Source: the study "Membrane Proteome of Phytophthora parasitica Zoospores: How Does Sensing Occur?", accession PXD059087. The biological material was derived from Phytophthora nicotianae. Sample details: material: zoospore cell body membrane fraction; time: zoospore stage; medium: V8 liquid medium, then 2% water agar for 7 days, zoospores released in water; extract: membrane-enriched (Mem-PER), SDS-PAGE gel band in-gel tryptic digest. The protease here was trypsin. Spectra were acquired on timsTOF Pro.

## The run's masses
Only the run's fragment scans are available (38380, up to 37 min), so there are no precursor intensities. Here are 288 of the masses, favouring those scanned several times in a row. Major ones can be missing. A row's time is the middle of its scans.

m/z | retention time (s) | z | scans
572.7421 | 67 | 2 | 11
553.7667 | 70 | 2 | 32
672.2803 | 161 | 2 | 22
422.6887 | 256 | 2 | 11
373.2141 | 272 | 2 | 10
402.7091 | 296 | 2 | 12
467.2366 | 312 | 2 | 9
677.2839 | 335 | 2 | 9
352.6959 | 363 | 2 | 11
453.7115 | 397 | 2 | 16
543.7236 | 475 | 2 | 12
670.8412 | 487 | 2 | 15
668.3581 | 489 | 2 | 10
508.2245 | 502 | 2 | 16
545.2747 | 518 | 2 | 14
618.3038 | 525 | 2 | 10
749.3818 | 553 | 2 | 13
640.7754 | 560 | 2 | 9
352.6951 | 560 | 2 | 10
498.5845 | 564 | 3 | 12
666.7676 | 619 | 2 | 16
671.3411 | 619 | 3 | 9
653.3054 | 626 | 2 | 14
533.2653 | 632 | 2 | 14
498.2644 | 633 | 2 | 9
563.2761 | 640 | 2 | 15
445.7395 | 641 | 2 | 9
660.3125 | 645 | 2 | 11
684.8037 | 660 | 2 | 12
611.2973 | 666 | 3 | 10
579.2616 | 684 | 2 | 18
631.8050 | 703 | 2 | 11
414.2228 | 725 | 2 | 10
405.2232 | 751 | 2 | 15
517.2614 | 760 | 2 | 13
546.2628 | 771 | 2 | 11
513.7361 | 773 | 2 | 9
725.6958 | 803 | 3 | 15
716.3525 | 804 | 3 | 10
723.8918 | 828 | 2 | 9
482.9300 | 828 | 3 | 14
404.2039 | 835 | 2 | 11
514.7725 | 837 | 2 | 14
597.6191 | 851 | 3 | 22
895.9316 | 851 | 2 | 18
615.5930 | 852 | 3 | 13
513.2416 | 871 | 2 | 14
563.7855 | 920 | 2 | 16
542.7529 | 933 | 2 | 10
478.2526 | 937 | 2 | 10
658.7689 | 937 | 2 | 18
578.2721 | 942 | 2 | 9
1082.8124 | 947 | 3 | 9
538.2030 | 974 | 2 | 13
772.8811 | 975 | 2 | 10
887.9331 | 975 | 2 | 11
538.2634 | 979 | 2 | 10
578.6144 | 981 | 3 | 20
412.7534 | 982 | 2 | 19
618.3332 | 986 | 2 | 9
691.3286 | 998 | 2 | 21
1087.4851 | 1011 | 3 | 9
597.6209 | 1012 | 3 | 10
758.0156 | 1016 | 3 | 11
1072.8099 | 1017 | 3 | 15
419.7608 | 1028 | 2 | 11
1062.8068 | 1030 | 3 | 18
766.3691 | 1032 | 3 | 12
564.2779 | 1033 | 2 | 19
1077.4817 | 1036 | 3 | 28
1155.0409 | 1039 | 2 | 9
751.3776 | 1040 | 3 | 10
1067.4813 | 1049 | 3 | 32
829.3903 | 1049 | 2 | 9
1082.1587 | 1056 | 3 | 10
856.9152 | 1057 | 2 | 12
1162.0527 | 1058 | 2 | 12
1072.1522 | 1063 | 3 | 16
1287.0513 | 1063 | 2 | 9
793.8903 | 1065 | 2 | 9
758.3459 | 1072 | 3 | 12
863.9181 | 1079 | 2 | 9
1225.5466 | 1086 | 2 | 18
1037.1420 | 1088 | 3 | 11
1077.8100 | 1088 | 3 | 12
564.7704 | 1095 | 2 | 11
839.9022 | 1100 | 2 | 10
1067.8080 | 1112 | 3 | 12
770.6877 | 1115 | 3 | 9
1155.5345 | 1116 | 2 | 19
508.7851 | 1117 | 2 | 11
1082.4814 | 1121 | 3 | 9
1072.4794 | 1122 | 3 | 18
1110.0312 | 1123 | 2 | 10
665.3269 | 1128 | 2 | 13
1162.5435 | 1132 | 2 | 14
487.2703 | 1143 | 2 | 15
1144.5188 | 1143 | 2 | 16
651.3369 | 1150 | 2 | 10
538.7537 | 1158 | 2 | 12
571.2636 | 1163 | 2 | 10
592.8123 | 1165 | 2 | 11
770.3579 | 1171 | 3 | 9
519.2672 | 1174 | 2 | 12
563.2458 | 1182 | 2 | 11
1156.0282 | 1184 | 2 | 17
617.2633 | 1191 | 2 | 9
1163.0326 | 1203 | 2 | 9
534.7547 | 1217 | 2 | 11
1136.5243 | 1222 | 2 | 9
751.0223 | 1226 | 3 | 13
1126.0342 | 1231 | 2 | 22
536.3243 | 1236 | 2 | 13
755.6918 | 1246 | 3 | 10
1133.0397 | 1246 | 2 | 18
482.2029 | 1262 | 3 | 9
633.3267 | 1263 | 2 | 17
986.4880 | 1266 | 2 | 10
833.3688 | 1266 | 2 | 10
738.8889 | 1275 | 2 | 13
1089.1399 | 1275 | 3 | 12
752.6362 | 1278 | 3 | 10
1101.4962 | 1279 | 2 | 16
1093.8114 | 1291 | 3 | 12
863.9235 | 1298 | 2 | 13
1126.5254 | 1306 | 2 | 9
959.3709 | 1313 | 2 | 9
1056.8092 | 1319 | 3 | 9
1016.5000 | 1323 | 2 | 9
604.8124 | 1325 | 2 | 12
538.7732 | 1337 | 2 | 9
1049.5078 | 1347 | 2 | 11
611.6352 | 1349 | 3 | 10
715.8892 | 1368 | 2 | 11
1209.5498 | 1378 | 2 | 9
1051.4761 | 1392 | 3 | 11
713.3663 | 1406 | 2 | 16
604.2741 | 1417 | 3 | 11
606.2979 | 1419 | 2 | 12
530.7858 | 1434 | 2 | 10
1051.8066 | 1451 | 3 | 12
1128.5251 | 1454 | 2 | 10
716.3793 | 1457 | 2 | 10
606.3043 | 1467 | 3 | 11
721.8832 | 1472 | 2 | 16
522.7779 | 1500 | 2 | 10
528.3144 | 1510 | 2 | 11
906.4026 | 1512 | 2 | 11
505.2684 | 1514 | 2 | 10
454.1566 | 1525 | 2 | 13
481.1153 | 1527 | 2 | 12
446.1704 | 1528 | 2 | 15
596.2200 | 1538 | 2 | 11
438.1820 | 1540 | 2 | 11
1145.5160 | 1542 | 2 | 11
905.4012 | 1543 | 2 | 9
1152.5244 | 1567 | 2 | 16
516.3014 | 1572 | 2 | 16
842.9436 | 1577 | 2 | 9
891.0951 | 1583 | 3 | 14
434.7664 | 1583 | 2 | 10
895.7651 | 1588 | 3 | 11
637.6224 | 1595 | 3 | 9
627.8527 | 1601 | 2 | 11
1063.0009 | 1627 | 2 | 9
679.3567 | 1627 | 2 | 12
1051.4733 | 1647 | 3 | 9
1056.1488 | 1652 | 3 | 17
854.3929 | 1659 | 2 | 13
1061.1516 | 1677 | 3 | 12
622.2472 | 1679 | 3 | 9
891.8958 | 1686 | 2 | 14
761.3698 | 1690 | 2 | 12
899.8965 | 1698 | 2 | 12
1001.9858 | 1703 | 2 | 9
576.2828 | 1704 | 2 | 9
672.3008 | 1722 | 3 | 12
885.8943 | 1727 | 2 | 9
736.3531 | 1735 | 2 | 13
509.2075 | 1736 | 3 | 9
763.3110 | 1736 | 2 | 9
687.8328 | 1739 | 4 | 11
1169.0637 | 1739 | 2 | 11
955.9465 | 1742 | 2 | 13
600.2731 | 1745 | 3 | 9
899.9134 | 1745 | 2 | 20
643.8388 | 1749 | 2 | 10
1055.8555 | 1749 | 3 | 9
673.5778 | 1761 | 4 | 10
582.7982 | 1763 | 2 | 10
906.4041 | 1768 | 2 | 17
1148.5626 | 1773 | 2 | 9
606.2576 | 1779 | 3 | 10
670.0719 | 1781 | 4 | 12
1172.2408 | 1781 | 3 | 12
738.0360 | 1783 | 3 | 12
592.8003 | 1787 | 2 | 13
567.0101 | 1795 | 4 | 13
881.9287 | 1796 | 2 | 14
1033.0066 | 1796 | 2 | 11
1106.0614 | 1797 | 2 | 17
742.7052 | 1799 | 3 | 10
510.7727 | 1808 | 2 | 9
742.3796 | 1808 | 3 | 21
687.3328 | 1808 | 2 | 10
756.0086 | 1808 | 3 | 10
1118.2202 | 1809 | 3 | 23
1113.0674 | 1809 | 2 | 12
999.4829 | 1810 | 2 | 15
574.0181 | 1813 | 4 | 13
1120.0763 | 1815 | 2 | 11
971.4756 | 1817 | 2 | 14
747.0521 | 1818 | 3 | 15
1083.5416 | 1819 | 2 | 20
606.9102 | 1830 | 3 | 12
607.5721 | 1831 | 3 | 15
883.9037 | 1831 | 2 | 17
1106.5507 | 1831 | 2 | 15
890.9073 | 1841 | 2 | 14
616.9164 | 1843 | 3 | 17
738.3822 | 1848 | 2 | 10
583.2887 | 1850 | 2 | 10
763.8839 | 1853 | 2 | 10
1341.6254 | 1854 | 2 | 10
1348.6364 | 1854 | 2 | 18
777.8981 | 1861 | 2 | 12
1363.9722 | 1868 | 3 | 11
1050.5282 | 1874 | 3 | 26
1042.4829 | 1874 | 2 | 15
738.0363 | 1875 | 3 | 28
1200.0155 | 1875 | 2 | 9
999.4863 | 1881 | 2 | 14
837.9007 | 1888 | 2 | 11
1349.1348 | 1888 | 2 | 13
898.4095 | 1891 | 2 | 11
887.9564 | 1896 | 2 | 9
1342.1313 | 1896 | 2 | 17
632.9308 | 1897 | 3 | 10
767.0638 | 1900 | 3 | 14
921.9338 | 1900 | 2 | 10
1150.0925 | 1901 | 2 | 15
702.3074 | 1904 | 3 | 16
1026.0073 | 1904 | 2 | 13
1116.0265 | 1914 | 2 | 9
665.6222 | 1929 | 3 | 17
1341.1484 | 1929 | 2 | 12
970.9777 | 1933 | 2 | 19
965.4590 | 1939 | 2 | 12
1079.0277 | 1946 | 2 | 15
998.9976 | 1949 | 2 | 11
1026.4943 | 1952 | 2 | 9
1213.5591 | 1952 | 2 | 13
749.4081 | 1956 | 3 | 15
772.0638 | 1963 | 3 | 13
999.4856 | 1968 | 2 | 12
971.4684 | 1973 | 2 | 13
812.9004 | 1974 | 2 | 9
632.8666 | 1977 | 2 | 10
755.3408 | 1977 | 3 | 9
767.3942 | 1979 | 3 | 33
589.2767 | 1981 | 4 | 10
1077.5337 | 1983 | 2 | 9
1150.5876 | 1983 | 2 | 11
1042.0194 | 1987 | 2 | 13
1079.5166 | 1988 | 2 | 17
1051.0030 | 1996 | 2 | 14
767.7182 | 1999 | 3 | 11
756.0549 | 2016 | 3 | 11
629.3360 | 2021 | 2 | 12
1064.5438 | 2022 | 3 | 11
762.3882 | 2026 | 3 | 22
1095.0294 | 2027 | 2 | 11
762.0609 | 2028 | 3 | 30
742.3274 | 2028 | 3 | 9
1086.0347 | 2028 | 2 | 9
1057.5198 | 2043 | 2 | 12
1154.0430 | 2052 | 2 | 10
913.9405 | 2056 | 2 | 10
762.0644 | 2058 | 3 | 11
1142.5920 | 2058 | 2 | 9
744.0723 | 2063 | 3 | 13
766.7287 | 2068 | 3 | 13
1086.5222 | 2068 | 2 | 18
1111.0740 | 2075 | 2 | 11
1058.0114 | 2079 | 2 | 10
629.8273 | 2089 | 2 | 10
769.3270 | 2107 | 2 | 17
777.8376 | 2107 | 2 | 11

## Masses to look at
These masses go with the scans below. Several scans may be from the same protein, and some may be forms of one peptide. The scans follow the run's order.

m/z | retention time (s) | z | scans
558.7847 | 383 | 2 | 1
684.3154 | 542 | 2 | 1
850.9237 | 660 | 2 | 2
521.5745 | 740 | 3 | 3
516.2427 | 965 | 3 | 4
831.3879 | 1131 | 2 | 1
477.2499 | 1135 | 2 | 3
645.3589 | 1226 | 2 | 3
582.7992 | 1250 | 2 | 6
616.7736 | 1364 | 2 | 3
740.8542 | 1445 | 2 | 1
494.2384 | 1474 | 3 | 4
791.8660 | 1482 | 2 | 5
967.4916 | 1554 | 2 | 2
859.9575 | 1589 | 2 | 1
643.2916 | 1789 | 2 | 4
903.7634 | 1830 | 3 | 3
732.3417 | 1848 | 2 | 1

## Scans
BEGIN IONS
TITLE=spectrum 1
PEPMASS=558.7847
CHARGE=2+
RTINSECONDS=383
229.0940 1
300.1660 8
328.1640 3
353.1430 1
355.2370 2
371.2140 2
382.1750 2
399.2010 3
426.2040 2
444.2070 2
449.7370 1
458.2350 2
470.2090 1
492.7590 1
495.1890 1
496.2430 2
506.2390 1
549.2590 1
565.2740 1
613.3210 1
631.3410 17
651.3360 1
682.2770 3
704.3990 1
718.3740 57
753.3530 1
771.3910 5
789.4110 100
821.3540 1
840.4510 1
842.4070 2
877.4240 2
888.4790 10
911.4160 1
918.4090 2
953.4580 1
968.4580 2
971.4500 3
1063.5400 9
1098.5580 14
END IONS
Peptide: GGNVASVDAAQK
Probability: 90%
From: Uncharacterized protein (AM587_10008587, A0A0W8DW95)
Ion assignments: 229.0940 b3+, 300.1660 a4+, 328.1640 b4+, 382.1750 b5-NH3+, 399.2010 b5+, 492.7590 y10-H2O++, 631.3410 y6+, 718.3740 y7+, 753.3530 b9-H2O+, 771.3910 y8-H2O+, 789.4110 y8+, 842.4070 b10+, 888.4790 y9+

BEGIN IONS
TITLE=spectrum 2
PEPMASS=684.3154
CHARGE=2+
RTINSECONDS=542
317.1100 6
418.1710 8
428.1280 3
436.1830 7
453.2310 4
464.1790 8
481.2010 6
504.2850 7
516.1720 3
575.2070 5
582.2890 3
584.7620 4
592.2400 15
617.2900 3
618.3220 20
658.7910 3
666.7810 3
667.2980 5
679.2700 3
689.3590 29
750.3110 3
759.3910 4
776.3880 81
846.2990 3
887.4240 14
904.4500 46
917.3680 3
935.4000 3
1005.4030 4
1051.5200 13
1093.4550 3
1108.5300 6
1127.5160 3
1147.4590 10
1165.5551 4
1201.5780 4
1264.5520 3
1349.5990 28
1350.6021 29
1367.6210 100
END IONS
Peptide: SDGGFQSANASAGAK
Probability: 99%
From: Guanine nucleotide-binding protein subunit beta (L916_20344, W2HXC8)
Ion assignments: 317.1100 b4+, 436.1830 a5+, 464.1790 b5+, 504.2850 y6+, 575.2070 b6-NH3+, 592.2400 b6+, 618.3220 y7+, 679.2700 b7+, 689.3590 y8+, 750.3110 b8+, 776.3880 y9+, 887.4240 y10-NH3+, 904.4500 y10+, 917.3680 b10-H2O+, 935.4000 b10+, 1005.4030 b11-NH3+, 1051.5200 y11+, 1093.4550 b12+, 1108.5300 y12+, 1165.5551 y13+, 1367.6210 p+

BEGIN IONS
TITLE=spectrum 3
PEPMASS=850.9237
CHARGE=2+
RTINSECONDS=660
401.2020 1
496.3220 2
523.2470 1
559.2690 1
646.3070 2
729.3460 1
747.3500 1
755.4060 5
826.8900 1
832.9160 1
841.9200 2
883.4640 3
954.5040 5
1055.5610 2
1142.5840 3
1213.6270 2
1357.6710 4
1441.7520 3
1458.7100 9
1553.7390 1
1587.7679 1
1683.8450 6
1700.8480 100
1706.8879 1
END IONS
Peptide: IETGSASTAQSGDVHIK
Probability: 99%
From: Uncharacterized protein (AM587_10008587, A0A0W8DW95)
Ion assignments: 401.2020 b4+, 496.3220 y4+, 559.2690 b6+, 646.3070 b7+, 729.3460 b8-H2O+, 747.3500 b8+, 755.4060 y7+, 841.9200 p-H2O++, 883.4640 y8+, 954.5040 y9+, 1055.5610 y10+, 1142.5840 y11+, 1213.6270 y12+, 1357.6710 y14+, 1458.7100 y15+, 1587.7679 y16+, 1700.8480 p+

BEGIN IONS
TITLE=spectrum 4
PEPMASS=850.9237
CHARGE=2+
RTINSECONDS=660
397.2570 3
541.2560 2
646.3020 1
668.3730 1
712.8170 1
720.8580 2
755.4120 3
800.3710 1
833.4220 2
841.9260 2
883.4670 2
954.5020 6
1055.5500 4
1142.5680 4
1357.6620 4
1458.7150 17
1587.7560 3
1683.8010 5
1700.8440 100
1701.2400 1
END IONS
The same precursor as scan 3 and at about the same time. Shared peaks include that scan's y7+, y8+, y9+, y10+, y11+, y14+, y15+ and y16+.
Peptide: IETGSASTAQSGDVHIK
Probability: 99%
From: Uncharacterized protein (AM587_10008587, A0A0W8DW95)
Ion assignments: 397.2570 y3+, 541.2560 b6-H2O+, 646.3020 b7+, 668.3730 y6+, 712.8170 b15-NH3++, 720.8580 y15-H2O++, 755.4120 y7+, 800.3710 b9-H2O+, 841.9260 p-H2O++, 883.4670 y8+, 954.5020 y9+, 1055.5500 y10+, 1142.5680 y11+, 1357.6620 y14+, 1458.7150 y15+, 1587.7560 y16+, 1700.8440 p+

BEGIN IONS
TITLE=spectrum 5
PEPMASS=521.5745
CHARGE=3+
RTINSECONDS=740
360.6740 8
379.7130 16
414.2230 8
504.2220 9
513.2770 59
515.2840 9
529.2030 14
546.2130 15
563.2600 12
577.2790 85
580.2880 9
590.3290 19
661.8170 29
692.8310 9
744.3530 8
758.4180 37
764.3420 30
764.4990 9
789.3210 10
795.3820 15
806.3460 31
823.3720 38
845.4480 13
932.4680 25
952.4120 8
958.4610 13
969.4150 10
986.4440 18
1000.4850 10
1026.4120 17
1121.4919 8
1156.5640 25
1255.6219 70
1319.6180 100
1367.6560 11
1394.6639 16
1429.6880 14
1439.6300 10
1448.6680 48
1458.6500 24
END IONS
Peptide: NEYRPYYPM[Oxidation]ASR
Probability: 99%
From: Cation-transporting P-type ATPase N-terminal domain-containing protein (L916_05273, W2JFA5)
Ion assignments: 513.2770 y5-CH4SO+, 563.2600 b4+, 577.2790 y5+, 580.2880 YRPY internal, 795.3820 a6+, 806.3460 b6-NH3+, 823.3720 b6+, 969.4150 b7-NH3+, 986.4440 b7+, 1156.5640 y9+, 1255.6219 y10-CH4SO+, 1319.6180 y10+, 1448.6680 y11+

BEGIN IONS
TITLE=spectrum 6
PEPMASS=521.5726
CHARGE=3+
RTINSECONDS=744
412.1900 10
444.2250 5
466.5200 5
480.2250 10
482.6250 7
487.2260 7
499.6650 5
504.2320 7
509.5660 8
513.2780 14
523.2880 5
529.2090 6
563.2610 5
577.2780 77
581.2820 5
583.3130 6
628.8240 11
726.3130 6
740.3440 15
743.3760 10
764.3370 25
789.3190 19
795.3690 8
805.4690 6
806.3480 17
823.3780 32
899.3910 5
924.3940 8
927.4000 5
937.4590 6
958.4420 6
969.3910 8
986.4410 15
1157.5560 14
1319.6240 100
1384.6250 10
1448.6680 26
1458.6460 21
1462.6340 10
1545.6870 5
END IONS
Same precursor as scan 5 and at about the same time. The peaks in common include scan 5's b4+, b6+, b7+, y5+, y10+ and y11+.
Peptide: NEYRPYYPM[Oxidation]ASR
Probability: 99%
From: Cation-transporting P-type ATPase N-terminal domain-containing protein (L916_05273, W2JFA5)
Ion assignments: 412.1900 b6++, 480.2250 y4+, 513.2780 y5-CH4SO+, 563.2610 b4+, 577.2780 y5+, 740.3440 y6+, 806.3480 b6-NH3+, 823.3780 b6+, 958.4420 a7+, 986.4410 b7+, 1319.6240 y10+, 1448.6680 y11+

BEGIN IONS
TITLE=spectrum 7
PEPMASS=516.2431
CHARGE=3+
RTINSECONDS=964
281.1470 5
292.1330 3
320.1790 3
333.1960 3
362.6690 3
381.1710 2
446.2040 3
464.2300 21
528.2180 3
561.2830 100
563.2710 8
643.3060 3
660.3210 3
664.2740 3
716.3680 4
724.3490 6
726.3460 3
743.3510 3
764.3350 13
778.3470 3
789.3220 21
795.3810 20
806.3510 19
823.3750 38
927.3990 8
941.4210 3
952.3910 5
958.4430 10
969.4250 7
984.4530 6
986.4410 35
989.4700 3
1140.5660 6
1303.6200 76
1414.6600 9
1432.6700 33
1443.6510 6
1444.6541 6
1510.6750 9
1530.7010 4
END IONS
Compared with scan 6, the neutral mass is about 15.99 Da lighter. Recurring here: scan 6's b6+ and b7+. Moved by the same mass: that scan's y4+ to 464.2300, y5+ to 561.2830, y6+ to 724.3490, y10+ to 1303.6200, y11+ to 1432.6700.
Peptide: NEYRPYYPMASR
Probability: 99%
From: Cation-transporting P-type ATPase N-terminal domain-containing protein (L916_05273, W2JFA5)
Ion assignments: 281.1470 y5++, 464.2300 y4+, 561.2830 y5+, 643.3060 y10-H2O++, 660.3210 b5+, 724.3490 y6+, 795.3810 a6+, 806.3510 b6-NH3+, 823.3750 b6+, 958.4430 a7+, 969.4250 b7-NH3+, 984.4530 y8+, 986.4410 b7+, 1140.5660 y9+, 1303.6200 y10+, 1414.6600 y11-H2O+, 1432.6700 y11+

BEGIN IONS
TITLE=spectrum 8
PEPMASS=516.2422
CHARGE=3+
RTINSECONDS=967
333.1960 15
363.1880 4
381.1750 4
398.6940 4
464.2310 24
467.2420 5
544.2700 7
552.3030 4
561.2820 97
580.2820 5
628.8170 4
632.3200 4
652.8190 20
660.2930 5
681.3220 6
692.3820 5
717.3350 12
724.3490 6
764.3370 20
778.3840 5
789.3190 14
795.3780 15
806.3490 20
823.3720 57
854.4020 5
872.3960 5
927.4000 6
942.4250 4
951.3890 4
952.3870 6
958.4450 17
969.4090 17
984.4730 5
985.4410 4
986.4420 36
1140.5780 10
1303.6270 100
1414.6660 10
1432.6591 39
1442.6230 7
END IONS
Same precursor as scan 7 and at about the same time. Shared peaks include scan 7's b7+, y4+, y5+, y6+, y8+, y9+, y10+ and y11+.
Peptide: NEYRPYYPMASR
Probability: 99%
From: Cation-transporting P-type ATPase N-terminal domain-containing protein (L916_05273, W2JFA5)
Ion assignments: 333.1960 y3+, 464.2310 y4+, 561.2820 y5+, 724.3490 y6+, 795.3780 a6+, 806.3490 b6-NH3+, 823.3720 b6+, 958.4450 a7+, 969.4090 b7-NH3+, 984.4730 y8+, 986.4420 b7+, 1140.5780 y9+, 1303.6270 y10+, 1414.6660 y11-H2O+, 1432.6591 y11+

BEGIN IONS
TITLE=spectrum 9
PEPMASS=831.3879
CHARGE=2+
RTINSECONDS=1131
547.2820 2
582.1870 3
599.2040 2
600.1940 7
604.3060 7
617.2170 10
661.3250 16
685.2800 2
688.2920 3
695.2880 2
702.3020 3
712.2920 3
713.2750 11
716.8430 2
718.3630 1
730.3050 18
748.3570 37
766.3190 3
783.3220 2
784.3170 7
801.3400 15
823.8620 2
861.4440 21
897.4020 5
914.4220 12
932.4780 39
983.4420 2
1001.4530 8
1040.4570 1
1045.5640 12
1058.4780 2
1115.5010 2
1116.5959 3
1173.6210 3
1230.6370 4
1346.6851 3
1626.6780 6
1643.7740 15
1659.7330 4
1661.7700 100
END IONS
Peptide: DNSDGGAIALSGGPSTSR
Probability: 99%
From: Uncharacterized protein (AM587_10008587, A0A0W8DW95)
Ion assignments: 547.2820 y5+, 599.2040 b7-H2O+, 600.1940 b7-NH3+, 604.3060 y6+, 617.2170 b7+, 661.3250 y7+, 702.3020 a8+, 712.2920 b8-H2O+, 713.2750 b8-NH3+, 730.3050 b8+, 748.3570 y8+, 783.3220 b9-H2O+, 784.3170 b9-NH3+, 801.3400 b9+, 861.4440 y9+, 897.4020 b10-NH3+, 914.4220 b10+, 932.4780 y10+, 983.4420 b11-H2O+, 1001.4530 b11+, 1040.4570 b12-H2O+, 1045.5640 y11+, 1058.4780 b12+, 1115.5010 b13+, 1116.5959 y12+, 1173.6210 y13+, 1230.6370 y14+, 1661.7700 p+

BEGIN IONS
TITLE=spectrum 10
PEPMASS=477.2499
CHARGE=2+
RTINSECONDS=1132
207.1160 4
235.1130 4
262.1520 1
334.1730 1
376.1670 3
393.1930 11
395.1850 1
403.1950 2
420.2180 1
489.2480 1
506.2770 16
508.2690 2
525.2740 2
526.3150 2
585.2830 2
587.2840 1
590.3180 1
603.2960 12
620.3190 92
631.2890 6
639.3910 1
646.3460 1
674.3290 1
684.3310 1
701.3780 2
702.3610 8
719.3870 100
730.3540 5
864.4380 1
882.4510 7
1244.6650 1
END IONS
Peptide: AYVNIMSR
Probability: 99%
From: Cation-transporting P-type ATPase N-terminal domain-containing protein (L916_05273, W2JFA5)
Ion assignments: 207.1160 a2+, 262.1520 y2+, 334.1730 b3+, 376.1670 y3-NH3+, 393.1930 y3+, 489.2480 y4-NH3+, 506.2770 y4+, 603.2960 y5-NH3+, 620.3190 y5+, 674.3290 b6-H2O+, 701.3780 y6-H2O+, 702.3610 y6-NH3+, 719.3870 y6+, 864.4380 y7-H2O+, 882.4510 y7+

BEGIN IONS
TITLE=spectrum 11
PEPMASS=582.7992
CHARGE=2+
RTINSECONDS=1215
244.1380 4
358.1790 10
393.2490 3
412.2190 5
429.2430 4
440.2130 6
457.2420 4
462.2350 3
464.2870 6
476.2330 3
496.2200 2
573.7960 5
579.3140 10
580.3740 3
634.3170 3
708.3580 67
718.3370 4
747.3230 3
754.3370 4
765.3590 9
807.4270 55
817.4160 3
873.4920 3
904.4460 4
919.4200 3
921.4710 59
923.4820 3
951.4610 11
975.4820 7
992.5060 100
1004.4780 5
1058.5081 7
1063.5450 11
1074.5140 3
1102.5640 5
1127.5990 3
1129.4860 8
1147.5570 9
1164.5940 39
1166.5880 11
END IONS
Peptide: TAANVEDAFVK
Probability: 99%
From: GTP-binding protein YPTC4 (AM587_10014329, W2LHE8)
Ion assignments: 393.2490 y3+, 440.2130 b5-NH3+, 457.2420 b5+, 464.2870 y4+, 573.7960 p-H2O++, 579.3140 y5+, 708.3580 y6+, 754.3370 b8-H2O+, 807.4270 y7+, 904.4460 y8-NH3+, 919.4200 b9+, 921.4710 y8+, 975.4820 y9-NH3+, 992.5060 y9+, 1063.5450 y10+, 1164.5940 p+

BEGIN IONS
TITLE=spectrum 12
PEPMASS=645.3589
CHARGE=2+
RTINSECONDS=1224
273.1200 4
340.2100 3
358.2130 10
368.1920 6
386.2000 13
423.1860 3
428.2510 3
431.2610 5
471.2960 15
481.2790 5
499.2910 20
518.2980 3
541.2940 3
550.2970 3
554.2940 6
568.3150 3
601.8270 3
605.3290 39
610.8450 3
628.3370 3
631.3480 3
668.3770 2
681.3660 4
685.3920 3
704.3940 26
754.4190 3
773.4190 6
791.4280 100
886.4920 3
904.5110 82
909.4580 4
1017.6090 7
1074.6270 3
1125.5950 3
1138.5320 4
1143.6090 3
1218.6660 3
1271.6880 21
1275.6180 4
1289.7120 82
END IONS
Peptide: AGSGLLSVSSGQVK
Probability: 99%
From: Uncharacterized protein (AM587_10008587, A0A0W8DW95)
Ion assignments: 273.1200 b4+, 358.2130 a5+, 368.1920 b5-H2O+, 386.2000 b5+, 431.2610 y4+, 471.2960 a6+, 481.2790 b6-H2O+, 499.2910 b6+, 518.2980 y5+, 568.3150 b7-H2O+, 605.3290 y6+, 685.3920 b8+, 704.3940 y7+, 754.4190 b9-H2O+, 773.4190 y8-H2O+, 791.4280 y8+, 886.4920 y9-H2O+, 904.5110 y9+, 1017.6090 y10+, 1074.6270 y11+, 1125.5950 b13-H2O+, 1143.6090 b13+, 1218.6660 y13+, 1289.7120 p+

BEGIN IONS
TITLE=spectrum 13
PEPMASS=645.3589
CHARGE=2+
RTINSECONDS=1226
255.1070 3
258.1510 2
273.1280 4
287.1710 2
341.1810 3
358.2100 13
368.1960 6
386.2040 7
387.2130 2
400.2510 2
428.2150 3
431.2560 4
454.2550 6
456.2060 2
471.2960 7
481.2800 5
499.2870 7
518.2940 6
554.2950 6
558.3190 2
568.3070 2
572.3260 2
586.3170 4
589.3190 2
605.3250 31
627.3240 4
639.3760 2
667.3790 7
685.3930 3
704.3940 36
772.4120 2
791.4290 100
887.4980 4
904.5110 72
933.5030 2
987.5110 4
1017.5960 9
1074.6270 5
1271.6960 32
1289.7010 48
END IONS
Same precursor as scan 12 and at about the same time. Recurring here: that scan's y4+, y5+, y6+, y7+, y8+, y9+, y10+ and y11+.
Peptide: AGSGLLSVSSGQVK
Probability: 99%
From: Uncharacterized protein (AM587_10008587, A0A0W8DW95)
Ion assignments: 255.1070 b4-H2O+, 358.2100 a5+, 368.1960 b5-H2O+, 386.2040 b5+, 387.2130 y8-H2O++, 431.2560 y4+, 471.2960 a6+, 481.2800 b6-H2O+, 499.2870 b6+, 518.2940 y5+, 568.3070 b7-H2O+, 572.3260 y12-H2O++, 586.3170 b7+, 605.3250 y6+, 667.3790 b8-H2O+, 685.3930 b8+, 704.3940 y7+, 772.4120 b9+, 791.4290 y8+, 904.5110 y9+, 1017.5960 y10+, 1074.6270 y11+, 1289.7010 p+

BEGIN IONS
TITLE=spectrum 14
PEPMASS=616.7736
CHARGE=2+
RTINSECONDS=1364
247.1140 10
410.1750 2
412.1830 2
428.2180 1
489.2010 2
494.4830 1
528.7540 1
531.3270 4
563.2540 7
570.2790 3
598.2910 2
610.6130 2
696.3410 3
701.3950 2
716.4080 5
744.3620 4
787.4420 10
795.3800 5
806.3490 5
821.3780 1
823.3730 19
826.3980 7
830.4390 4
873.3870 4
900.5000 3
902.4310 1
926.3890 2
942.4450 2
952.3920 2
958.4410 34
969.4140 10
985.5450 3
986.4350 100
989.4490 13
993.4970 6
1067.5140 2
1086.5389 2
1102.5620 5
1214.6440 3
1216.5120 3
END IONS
Compared with scan 8, the neutral mass is about 314.17 Da lighter. Recurring here: scan 8's b6+ and b7+. Moved by the same mass: scan 8's y5+ to 247.1140 (y2+ here), y6+ to 410.1750 (y3+ here), y9+ to 826.3980 (y6+ here), y10+ to 989.4490 (y7+ here).
Peptide: NEYRPYYPM
Probability: 99%
From: Cation-transporting P-type ATPase N-terminal domain-containing protein (L916_05273, W2JFA5)
Ion assignments: 247.1140 y2+, 410.1750 y3+, 412.1830 b6++, 563.2540 b4+, 795.3800 a6+, 806.3490 b6-NH3+, 823.3730 b6+, 826.3980 y6+, 958.4410 a7+, 969.4140 b7-NH3+, 986.4350 b7+, 989.4490 y7+

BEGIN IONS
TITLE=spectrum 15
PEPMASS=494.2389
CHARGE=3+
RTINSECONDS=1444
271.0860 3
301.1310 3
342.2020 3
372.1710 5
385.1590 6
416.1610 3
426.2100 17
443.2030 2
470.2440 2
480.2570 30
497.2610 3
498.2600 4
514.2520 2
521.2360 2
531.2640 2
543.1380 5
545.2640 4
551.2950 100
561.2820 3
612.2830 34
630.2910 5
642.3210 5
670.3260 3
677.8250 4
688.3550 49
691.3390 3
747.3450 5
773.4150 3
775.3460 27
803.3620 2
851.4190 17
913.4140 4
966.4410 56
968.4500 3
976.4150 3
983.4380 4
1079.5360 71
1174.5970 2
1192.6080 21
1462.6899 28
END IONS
Peptide: QC[Carbamidomethyl]LLDYHAGFTR
Probability: 99%
From: Cation-transporting P-type ATPase N-terminal domain-containing protein (L916_05273, W2JFA5)
Ion assignments: 271.0860 b2-H2O+, 301.1310 YH internal, 342.2020 LLD internal, 385.1590 b3-NH3+, 426.2100 y7++, 480.2570 y4+, 497.2610 b4-H2O+, 521.2360 b9-NH3++, 531.2640 y9-H2O++, 551.2950 y5+, 612.2830 b5-H2O+, 630.2910 b5+, 688.3550 y6+, 775.3460 b6-H2O+, 851.4190 y7+, 966.4410 y8+, 983.4380 b8-H2O+, 1079.5360 y9+, 1174.5970 y10-H2O+, 1192.6080 y10+

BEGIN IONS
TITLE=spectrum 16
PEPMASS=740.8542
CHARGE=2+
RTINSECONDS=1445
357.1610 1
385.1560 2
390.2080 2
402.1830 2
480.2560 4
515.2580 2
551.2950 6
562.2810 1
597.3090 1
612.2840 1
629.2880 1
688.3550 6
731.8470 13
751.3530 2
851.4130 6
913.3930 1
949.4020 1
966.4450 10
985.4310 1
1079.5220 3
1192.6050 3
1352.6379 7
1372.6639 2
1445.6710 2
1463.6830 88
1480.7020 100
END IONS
Same neutral mass as scan 15, at another charge and at about the same time. Recurring here: scan 15's y4+, y5+, y6+, y7+, y8+, y9+ and y10+.
Peptide: QC[Carbamidomethyl]LLDYHAGFTR
Probability: 99%
From: Cation-transporting P-type ATPase N-terminal domain-containing protein (L916_05273, W2JFA5)
Ion assignments: 385.1560 b3-NH3+, 402.1830 b3+, 480.2560 y4+, 515.2580 b4+, 551.2950 y5+, 612.2840 b5-H2O+, 688.3550 y6+, 731.8470 p-H2O++, 851.4130 y7+, 913.3930 b7-NH3+, 949.4020 y8-NH3+, 966.4450 y8+, 1079.5220 y9+, 1192.6050 y10+, 1352.6379 y11+, 1480.7020 p+

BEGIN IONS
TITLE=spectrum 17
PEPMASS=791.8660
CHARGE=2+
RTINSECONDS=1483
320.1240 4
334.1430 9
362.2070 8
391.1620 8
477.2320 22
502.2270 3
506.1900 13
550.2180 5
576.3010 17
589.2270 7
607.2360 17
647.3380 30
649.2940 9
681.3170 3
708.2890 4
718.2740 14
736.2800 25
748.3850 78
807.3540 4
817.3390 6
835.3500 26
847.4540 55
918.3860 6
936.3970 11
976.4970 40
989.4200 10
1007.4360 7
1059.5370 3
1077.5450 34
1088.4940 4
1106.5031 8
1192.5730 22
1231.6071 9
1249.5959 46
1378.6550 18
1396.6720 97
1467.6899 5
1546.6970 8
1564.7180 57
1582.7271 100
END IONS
Peptide: DAFGDTEVTAVDGTGK
Probability: 99%
From: Cation-transporting P-type ATPase N-terminal domain-containing protein (L916_05273, W2JFA5)
Ion assignments: 320.1240 FGD internal, 334.1430 b3+, 362.2070 y4+, 391.1620 b4+, 477.2320 y5+, 506.1900 b5+, 576.3010 y6+, 589.2270 b6-H2O+, 607.2360 b6+, 647.3380 y7+, 708.2890 a7+, 718.2740 b7-H2O+, 736.2800 b7+, 748.3850 y8+, 807.3540 a8+, 817.3390 b8-H2O+, 835.3500 b8+, 847.4540 y9+, 918.3860 b9-H2O+, 936.3970 b9+, 976.4970 y10+, 989.4200 b10-H2O+, 1007.4360 b10+, 1059.5370 y11-H2O+, 1077.5450 y11+, 1088.4940 b11-H2O+, 1106.5031 b11+, 1192.5730 y12+, 1249.5959 y13+, 1378.6550 y14-H2O+, 1396.6720 y14+, 1467.6899 y15+, 1582.7271 p+

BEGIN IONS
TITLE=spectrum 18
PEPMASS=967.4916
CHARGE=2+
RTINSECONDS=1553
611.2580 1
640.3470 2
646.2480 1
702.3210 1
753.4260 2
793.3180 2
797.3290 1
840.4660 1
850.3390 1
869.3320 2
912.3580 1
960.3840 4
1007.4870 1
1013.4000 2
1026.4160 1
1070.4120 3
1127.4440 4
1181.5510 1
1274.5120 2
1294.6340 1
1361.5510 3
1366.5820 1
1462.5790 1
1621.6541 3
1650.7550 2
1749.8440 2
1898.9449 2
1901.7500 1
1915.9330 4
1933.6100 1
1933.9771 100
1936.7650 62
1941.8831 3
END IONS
Peptide: IAGGNVQLSSGDGAQSGFIR
Probability: 90%
From: Uncharacterized protein (AM587_10008587, A0A0W8DW95)
Ion assignments: 753.4260 b8+, 1007.4870 y10+, 1181.5510 y12+, 1294.6340 y13+, 1749.8440 y18+, 1933.9771 p+

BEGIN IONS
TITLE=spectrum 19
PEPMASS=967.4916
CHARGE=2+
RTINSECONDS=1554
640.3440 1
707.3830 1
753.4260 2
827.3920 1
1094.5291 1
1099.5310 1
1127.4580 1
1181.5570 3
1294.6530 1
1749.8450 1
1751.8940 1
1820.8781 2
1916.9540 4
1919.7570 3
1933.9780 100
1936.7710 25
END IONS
The same precursor as scan 18 and at about the same time. The peaks in common include that scan's b8+, y12+, y13+ and y18+.
Peptide: IAGGNVQLSSGDGAQSGFIR
Probability: 90%
From: Uncharacterized protein (AM587_10008587, A0A0W8DW95)
Ion assignments: 640.3440 b7+, 707.3830 y6+, 753.4260 b8+, 1094.5291 y11+, 1099.5310 b12+, 1181.5570 y12+, 1294.6530 y13+, 1749.8450 y18+, 1820.8781 y19+, 1933.9780 p+

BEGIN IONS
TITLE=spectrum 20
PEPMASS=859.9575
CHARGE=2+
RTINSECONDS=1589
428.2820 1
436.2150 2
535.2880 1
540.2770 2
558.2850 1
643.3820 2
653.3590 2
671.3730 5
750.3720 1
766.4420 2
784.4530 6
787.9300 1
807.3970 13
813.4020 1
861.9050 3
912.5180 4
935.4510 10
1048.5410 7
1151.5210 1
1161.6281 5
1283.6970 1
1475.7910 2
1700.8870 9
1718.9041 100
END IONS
Peptide: SGVGGSILLQGGSAVSSSR
Probability: 99%
From: Uncharacterized protein (AM587_10008587, A0A0W8DW95)
Ion assignments: 436.2150 y4+, 535.2880 y5+, 540.2770 b7-H2O+, 558.2850 b7+, 643.3820 a8+, 653.3590 b8-H2O+, 671.3730 b8+, 750.3720 y8+, 766.4420 b9-H2O+, 784.4530 b9+, 787.9300 y17++, 807.3970 y9+, 912.5180 b10+, 935.4510 y10+, 1048.5410 y11+, 1161.6281 y12+, 1283.6970 b15+, 1475.7910 y16+, 1718.9041 p+

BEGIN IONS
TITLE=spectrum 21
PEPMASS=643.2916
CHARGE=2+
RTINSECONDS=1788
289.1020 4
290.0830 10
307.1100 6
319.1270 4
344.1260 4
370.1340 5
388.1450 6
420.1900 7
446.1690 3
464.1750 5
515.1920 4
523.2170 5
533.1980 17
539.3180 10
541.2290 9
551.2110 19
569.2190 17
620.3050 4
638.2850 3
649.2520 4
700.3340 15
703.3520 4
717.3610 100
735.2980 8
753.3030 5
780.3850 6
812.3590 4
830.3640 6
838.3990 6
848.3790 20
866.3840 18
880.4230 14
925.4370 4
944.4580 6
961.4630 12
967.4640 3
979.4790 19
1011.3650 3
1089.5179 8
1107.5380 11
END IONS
Peptide: unknown

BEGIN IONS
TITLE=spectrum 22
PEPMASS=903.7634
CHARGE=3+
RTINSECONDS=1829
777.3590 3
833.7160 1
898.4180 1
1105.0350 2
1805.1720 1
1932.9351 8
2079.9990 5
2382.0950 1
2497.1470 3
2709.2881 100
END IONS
Peptide: VIDC[Propionamide]QFPLQNLDTEASKPDGYER
Probability: 40%
Also possible: anything else, probability 60%
From: Cation-transporting P-type ATPase N-terminal domain-containing protein (L916_05273, W2JFA5), if the peptide is right
Ion assignments: 777.3590 b6+, 1932.9351 y17+, 2079.9990 y18+, 2382.0950 y20+, 2497.1470 y21+, 2709.2881 p+

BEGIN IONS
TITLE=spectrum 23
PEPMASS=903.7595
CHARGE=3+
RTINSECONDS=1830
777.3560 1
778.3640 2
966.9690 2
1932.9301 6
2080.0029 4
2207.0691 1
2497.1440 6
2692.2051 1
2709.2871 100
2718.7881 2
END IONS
Peptide: VIDC[Propionamide]QFPLQNLDTEASKPDGYER
Probability: 35%
Also possible: anything else, probability 65%
From: Cation-transporting P-type ATPase N-terminal domain-containing protein (L916_05273, W2JFA5), if the peptide is right
Ion assignments: 777.3560 b6+, 966.9690 y17++, 1932.9301 y17+, 2080.0029 y18+, 2497.1440 y21+, 2709.2871 p+

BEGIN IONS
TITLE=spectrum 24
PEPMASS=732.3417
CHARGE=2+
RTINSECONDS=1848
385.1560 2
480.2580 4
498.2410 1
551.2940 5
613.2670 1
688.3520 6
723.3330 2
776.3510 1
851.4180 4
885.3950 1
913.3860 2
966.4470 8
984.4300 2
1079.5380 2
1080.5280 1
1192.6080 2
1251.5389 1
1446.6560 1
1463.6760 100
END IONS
Against scan 16, this peptide measures about 17.03 Da lighter. Shared peaks include scan 16's y4+, y5+, y6+, y7+, y8+, y9+ and y10+. Moved by the same mass: that scan's b3+ to 385.1560, b4+ to 498.2410.
Peptide: [Gln->pyro-Glu]-QC[Carbamidomethyl]LLDYHAGFTR
Probability: 99%
From: Cation-transporting P-type ATPase N-terminal domain-containing protein (L916_05273, W2JFA5)
Ion assignments: 385.1560 b3+, 480.2580 y4+, 498.2410 b4+, 551.2940 y5+, 613.2670 b5+, 688.3520 y6+, 723.3330 p-H2O++, 851.4180 y7+, 885.3950 a7+, 913.3860 b7+, 966.4470 y8+, 984.4300 b8+, 1079.5380 y9+, 1192.6080 y10+, 1463.6760 p+

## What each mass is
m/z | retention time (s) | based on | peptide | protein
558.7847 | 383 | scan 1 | GGNVASVDAAQK | Uncharacterized protein (A0A0W8DW95)
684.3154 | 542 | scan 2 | SDGGFQSANASAGAK | Guanine nucleotide-binding protein subunit beta (W2HXC8)
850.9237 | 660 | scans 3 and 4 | IETGSASTAQSGDVHIK | Uncharacterized protein (A0A0W8DW95)
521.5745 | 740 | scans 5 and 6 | NEYRPYYPM[Oxidation]ASR | Cation-transporting P-type ATPase N-terminal domain-containing protein (W2JFA5)
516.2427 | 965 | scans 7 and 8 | NEYRPYYPMASR | Cation-transporting P-type ATPase N-terminal domain-containing protein (W2JFA5)
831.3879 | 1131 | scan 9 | DNSDGGAIALSGGPSTSR | Uncharacterized protein (A0A0W8DW95)
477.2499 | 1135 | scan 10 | AYVNIMSR | Cation-transporting P-type ATPase N-terminal domain-containing protein (W2JFA5)
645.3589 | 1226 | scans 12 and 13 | AGSGLLSVSSGQVK | Uncharacterized protein (A0A0W8DW95)
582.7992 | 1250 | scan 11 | TAANVEDAFVK | GTP-binding protein YPTC4 (W2LHE8)
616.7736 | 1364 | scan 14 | NEYRPYYPM | Cation-transporting P-type ATPase N-terminal domain-containing protein (W2JFA5)
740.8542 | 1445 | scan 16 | QC[Carbamidomethyl]LLDYHAGFTR | Cation-transporting P-type ATPase N-terminal domain-containing protein (W2JFA5)
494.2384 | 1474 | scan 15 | QC[Carbamidomethyl]LLDYHAGFTR | Cation-transporting P-type ATPase N-terminal domain-containing protein (W2JFA5)
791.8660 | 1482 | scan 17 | DAFGDTEVTAVDGTGK | Cation-transporting P-type ATPase N-terminal domain-containing protein (W2JFA5)
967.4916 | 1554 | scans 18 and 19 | IAGGNVQLSSGDGAQSGFIR | Uncharacterized protein (A0A0W8DW95)
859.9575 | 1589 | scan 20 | SGVGGSILLQGGSAVSSSR | Uncharacterized protein (A0A0W8DW95)
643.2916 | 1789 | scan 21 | not assigned | -
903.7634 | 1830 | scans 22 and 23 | VIDC[Propionamide]QFPLQNLDTEASKPDGYER (only a guess) | Cation-transporting P-type ATPase N-terminal domain-containing protein (W2JFA5), if the peptide is right
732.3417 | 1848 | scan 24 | [Gln->pyro-Glu]-QC[Carbamidomethyl]LLDYHAGFTR | Cation-transporting P-type ATPase N-terminal domain-containing protein (W2JFA5)

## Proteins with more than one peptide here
- Scans 1, 3, 4, 9, 12, 13, 18, 19 and 20: 6 peptides of Uncharacterized protein (AM587_10008587, A0A0W8DW95). These scans cover residues 76-87, 221-257, 326-339 and 444-480 of its 656 residues.
- Scans 5, 6, 7, 8, 10, 14, 15, 16, 17 and 24: 5 peptides of Cation-transporting P-type ATPase N-terminal domain-containing protein (L916_05273, W2JFA5). These scans cover residues 1067-1078, 1138-1153, 1189-1200 and 1207-1214 of its 1343 residues. Scans 22 and 23 may belong here too.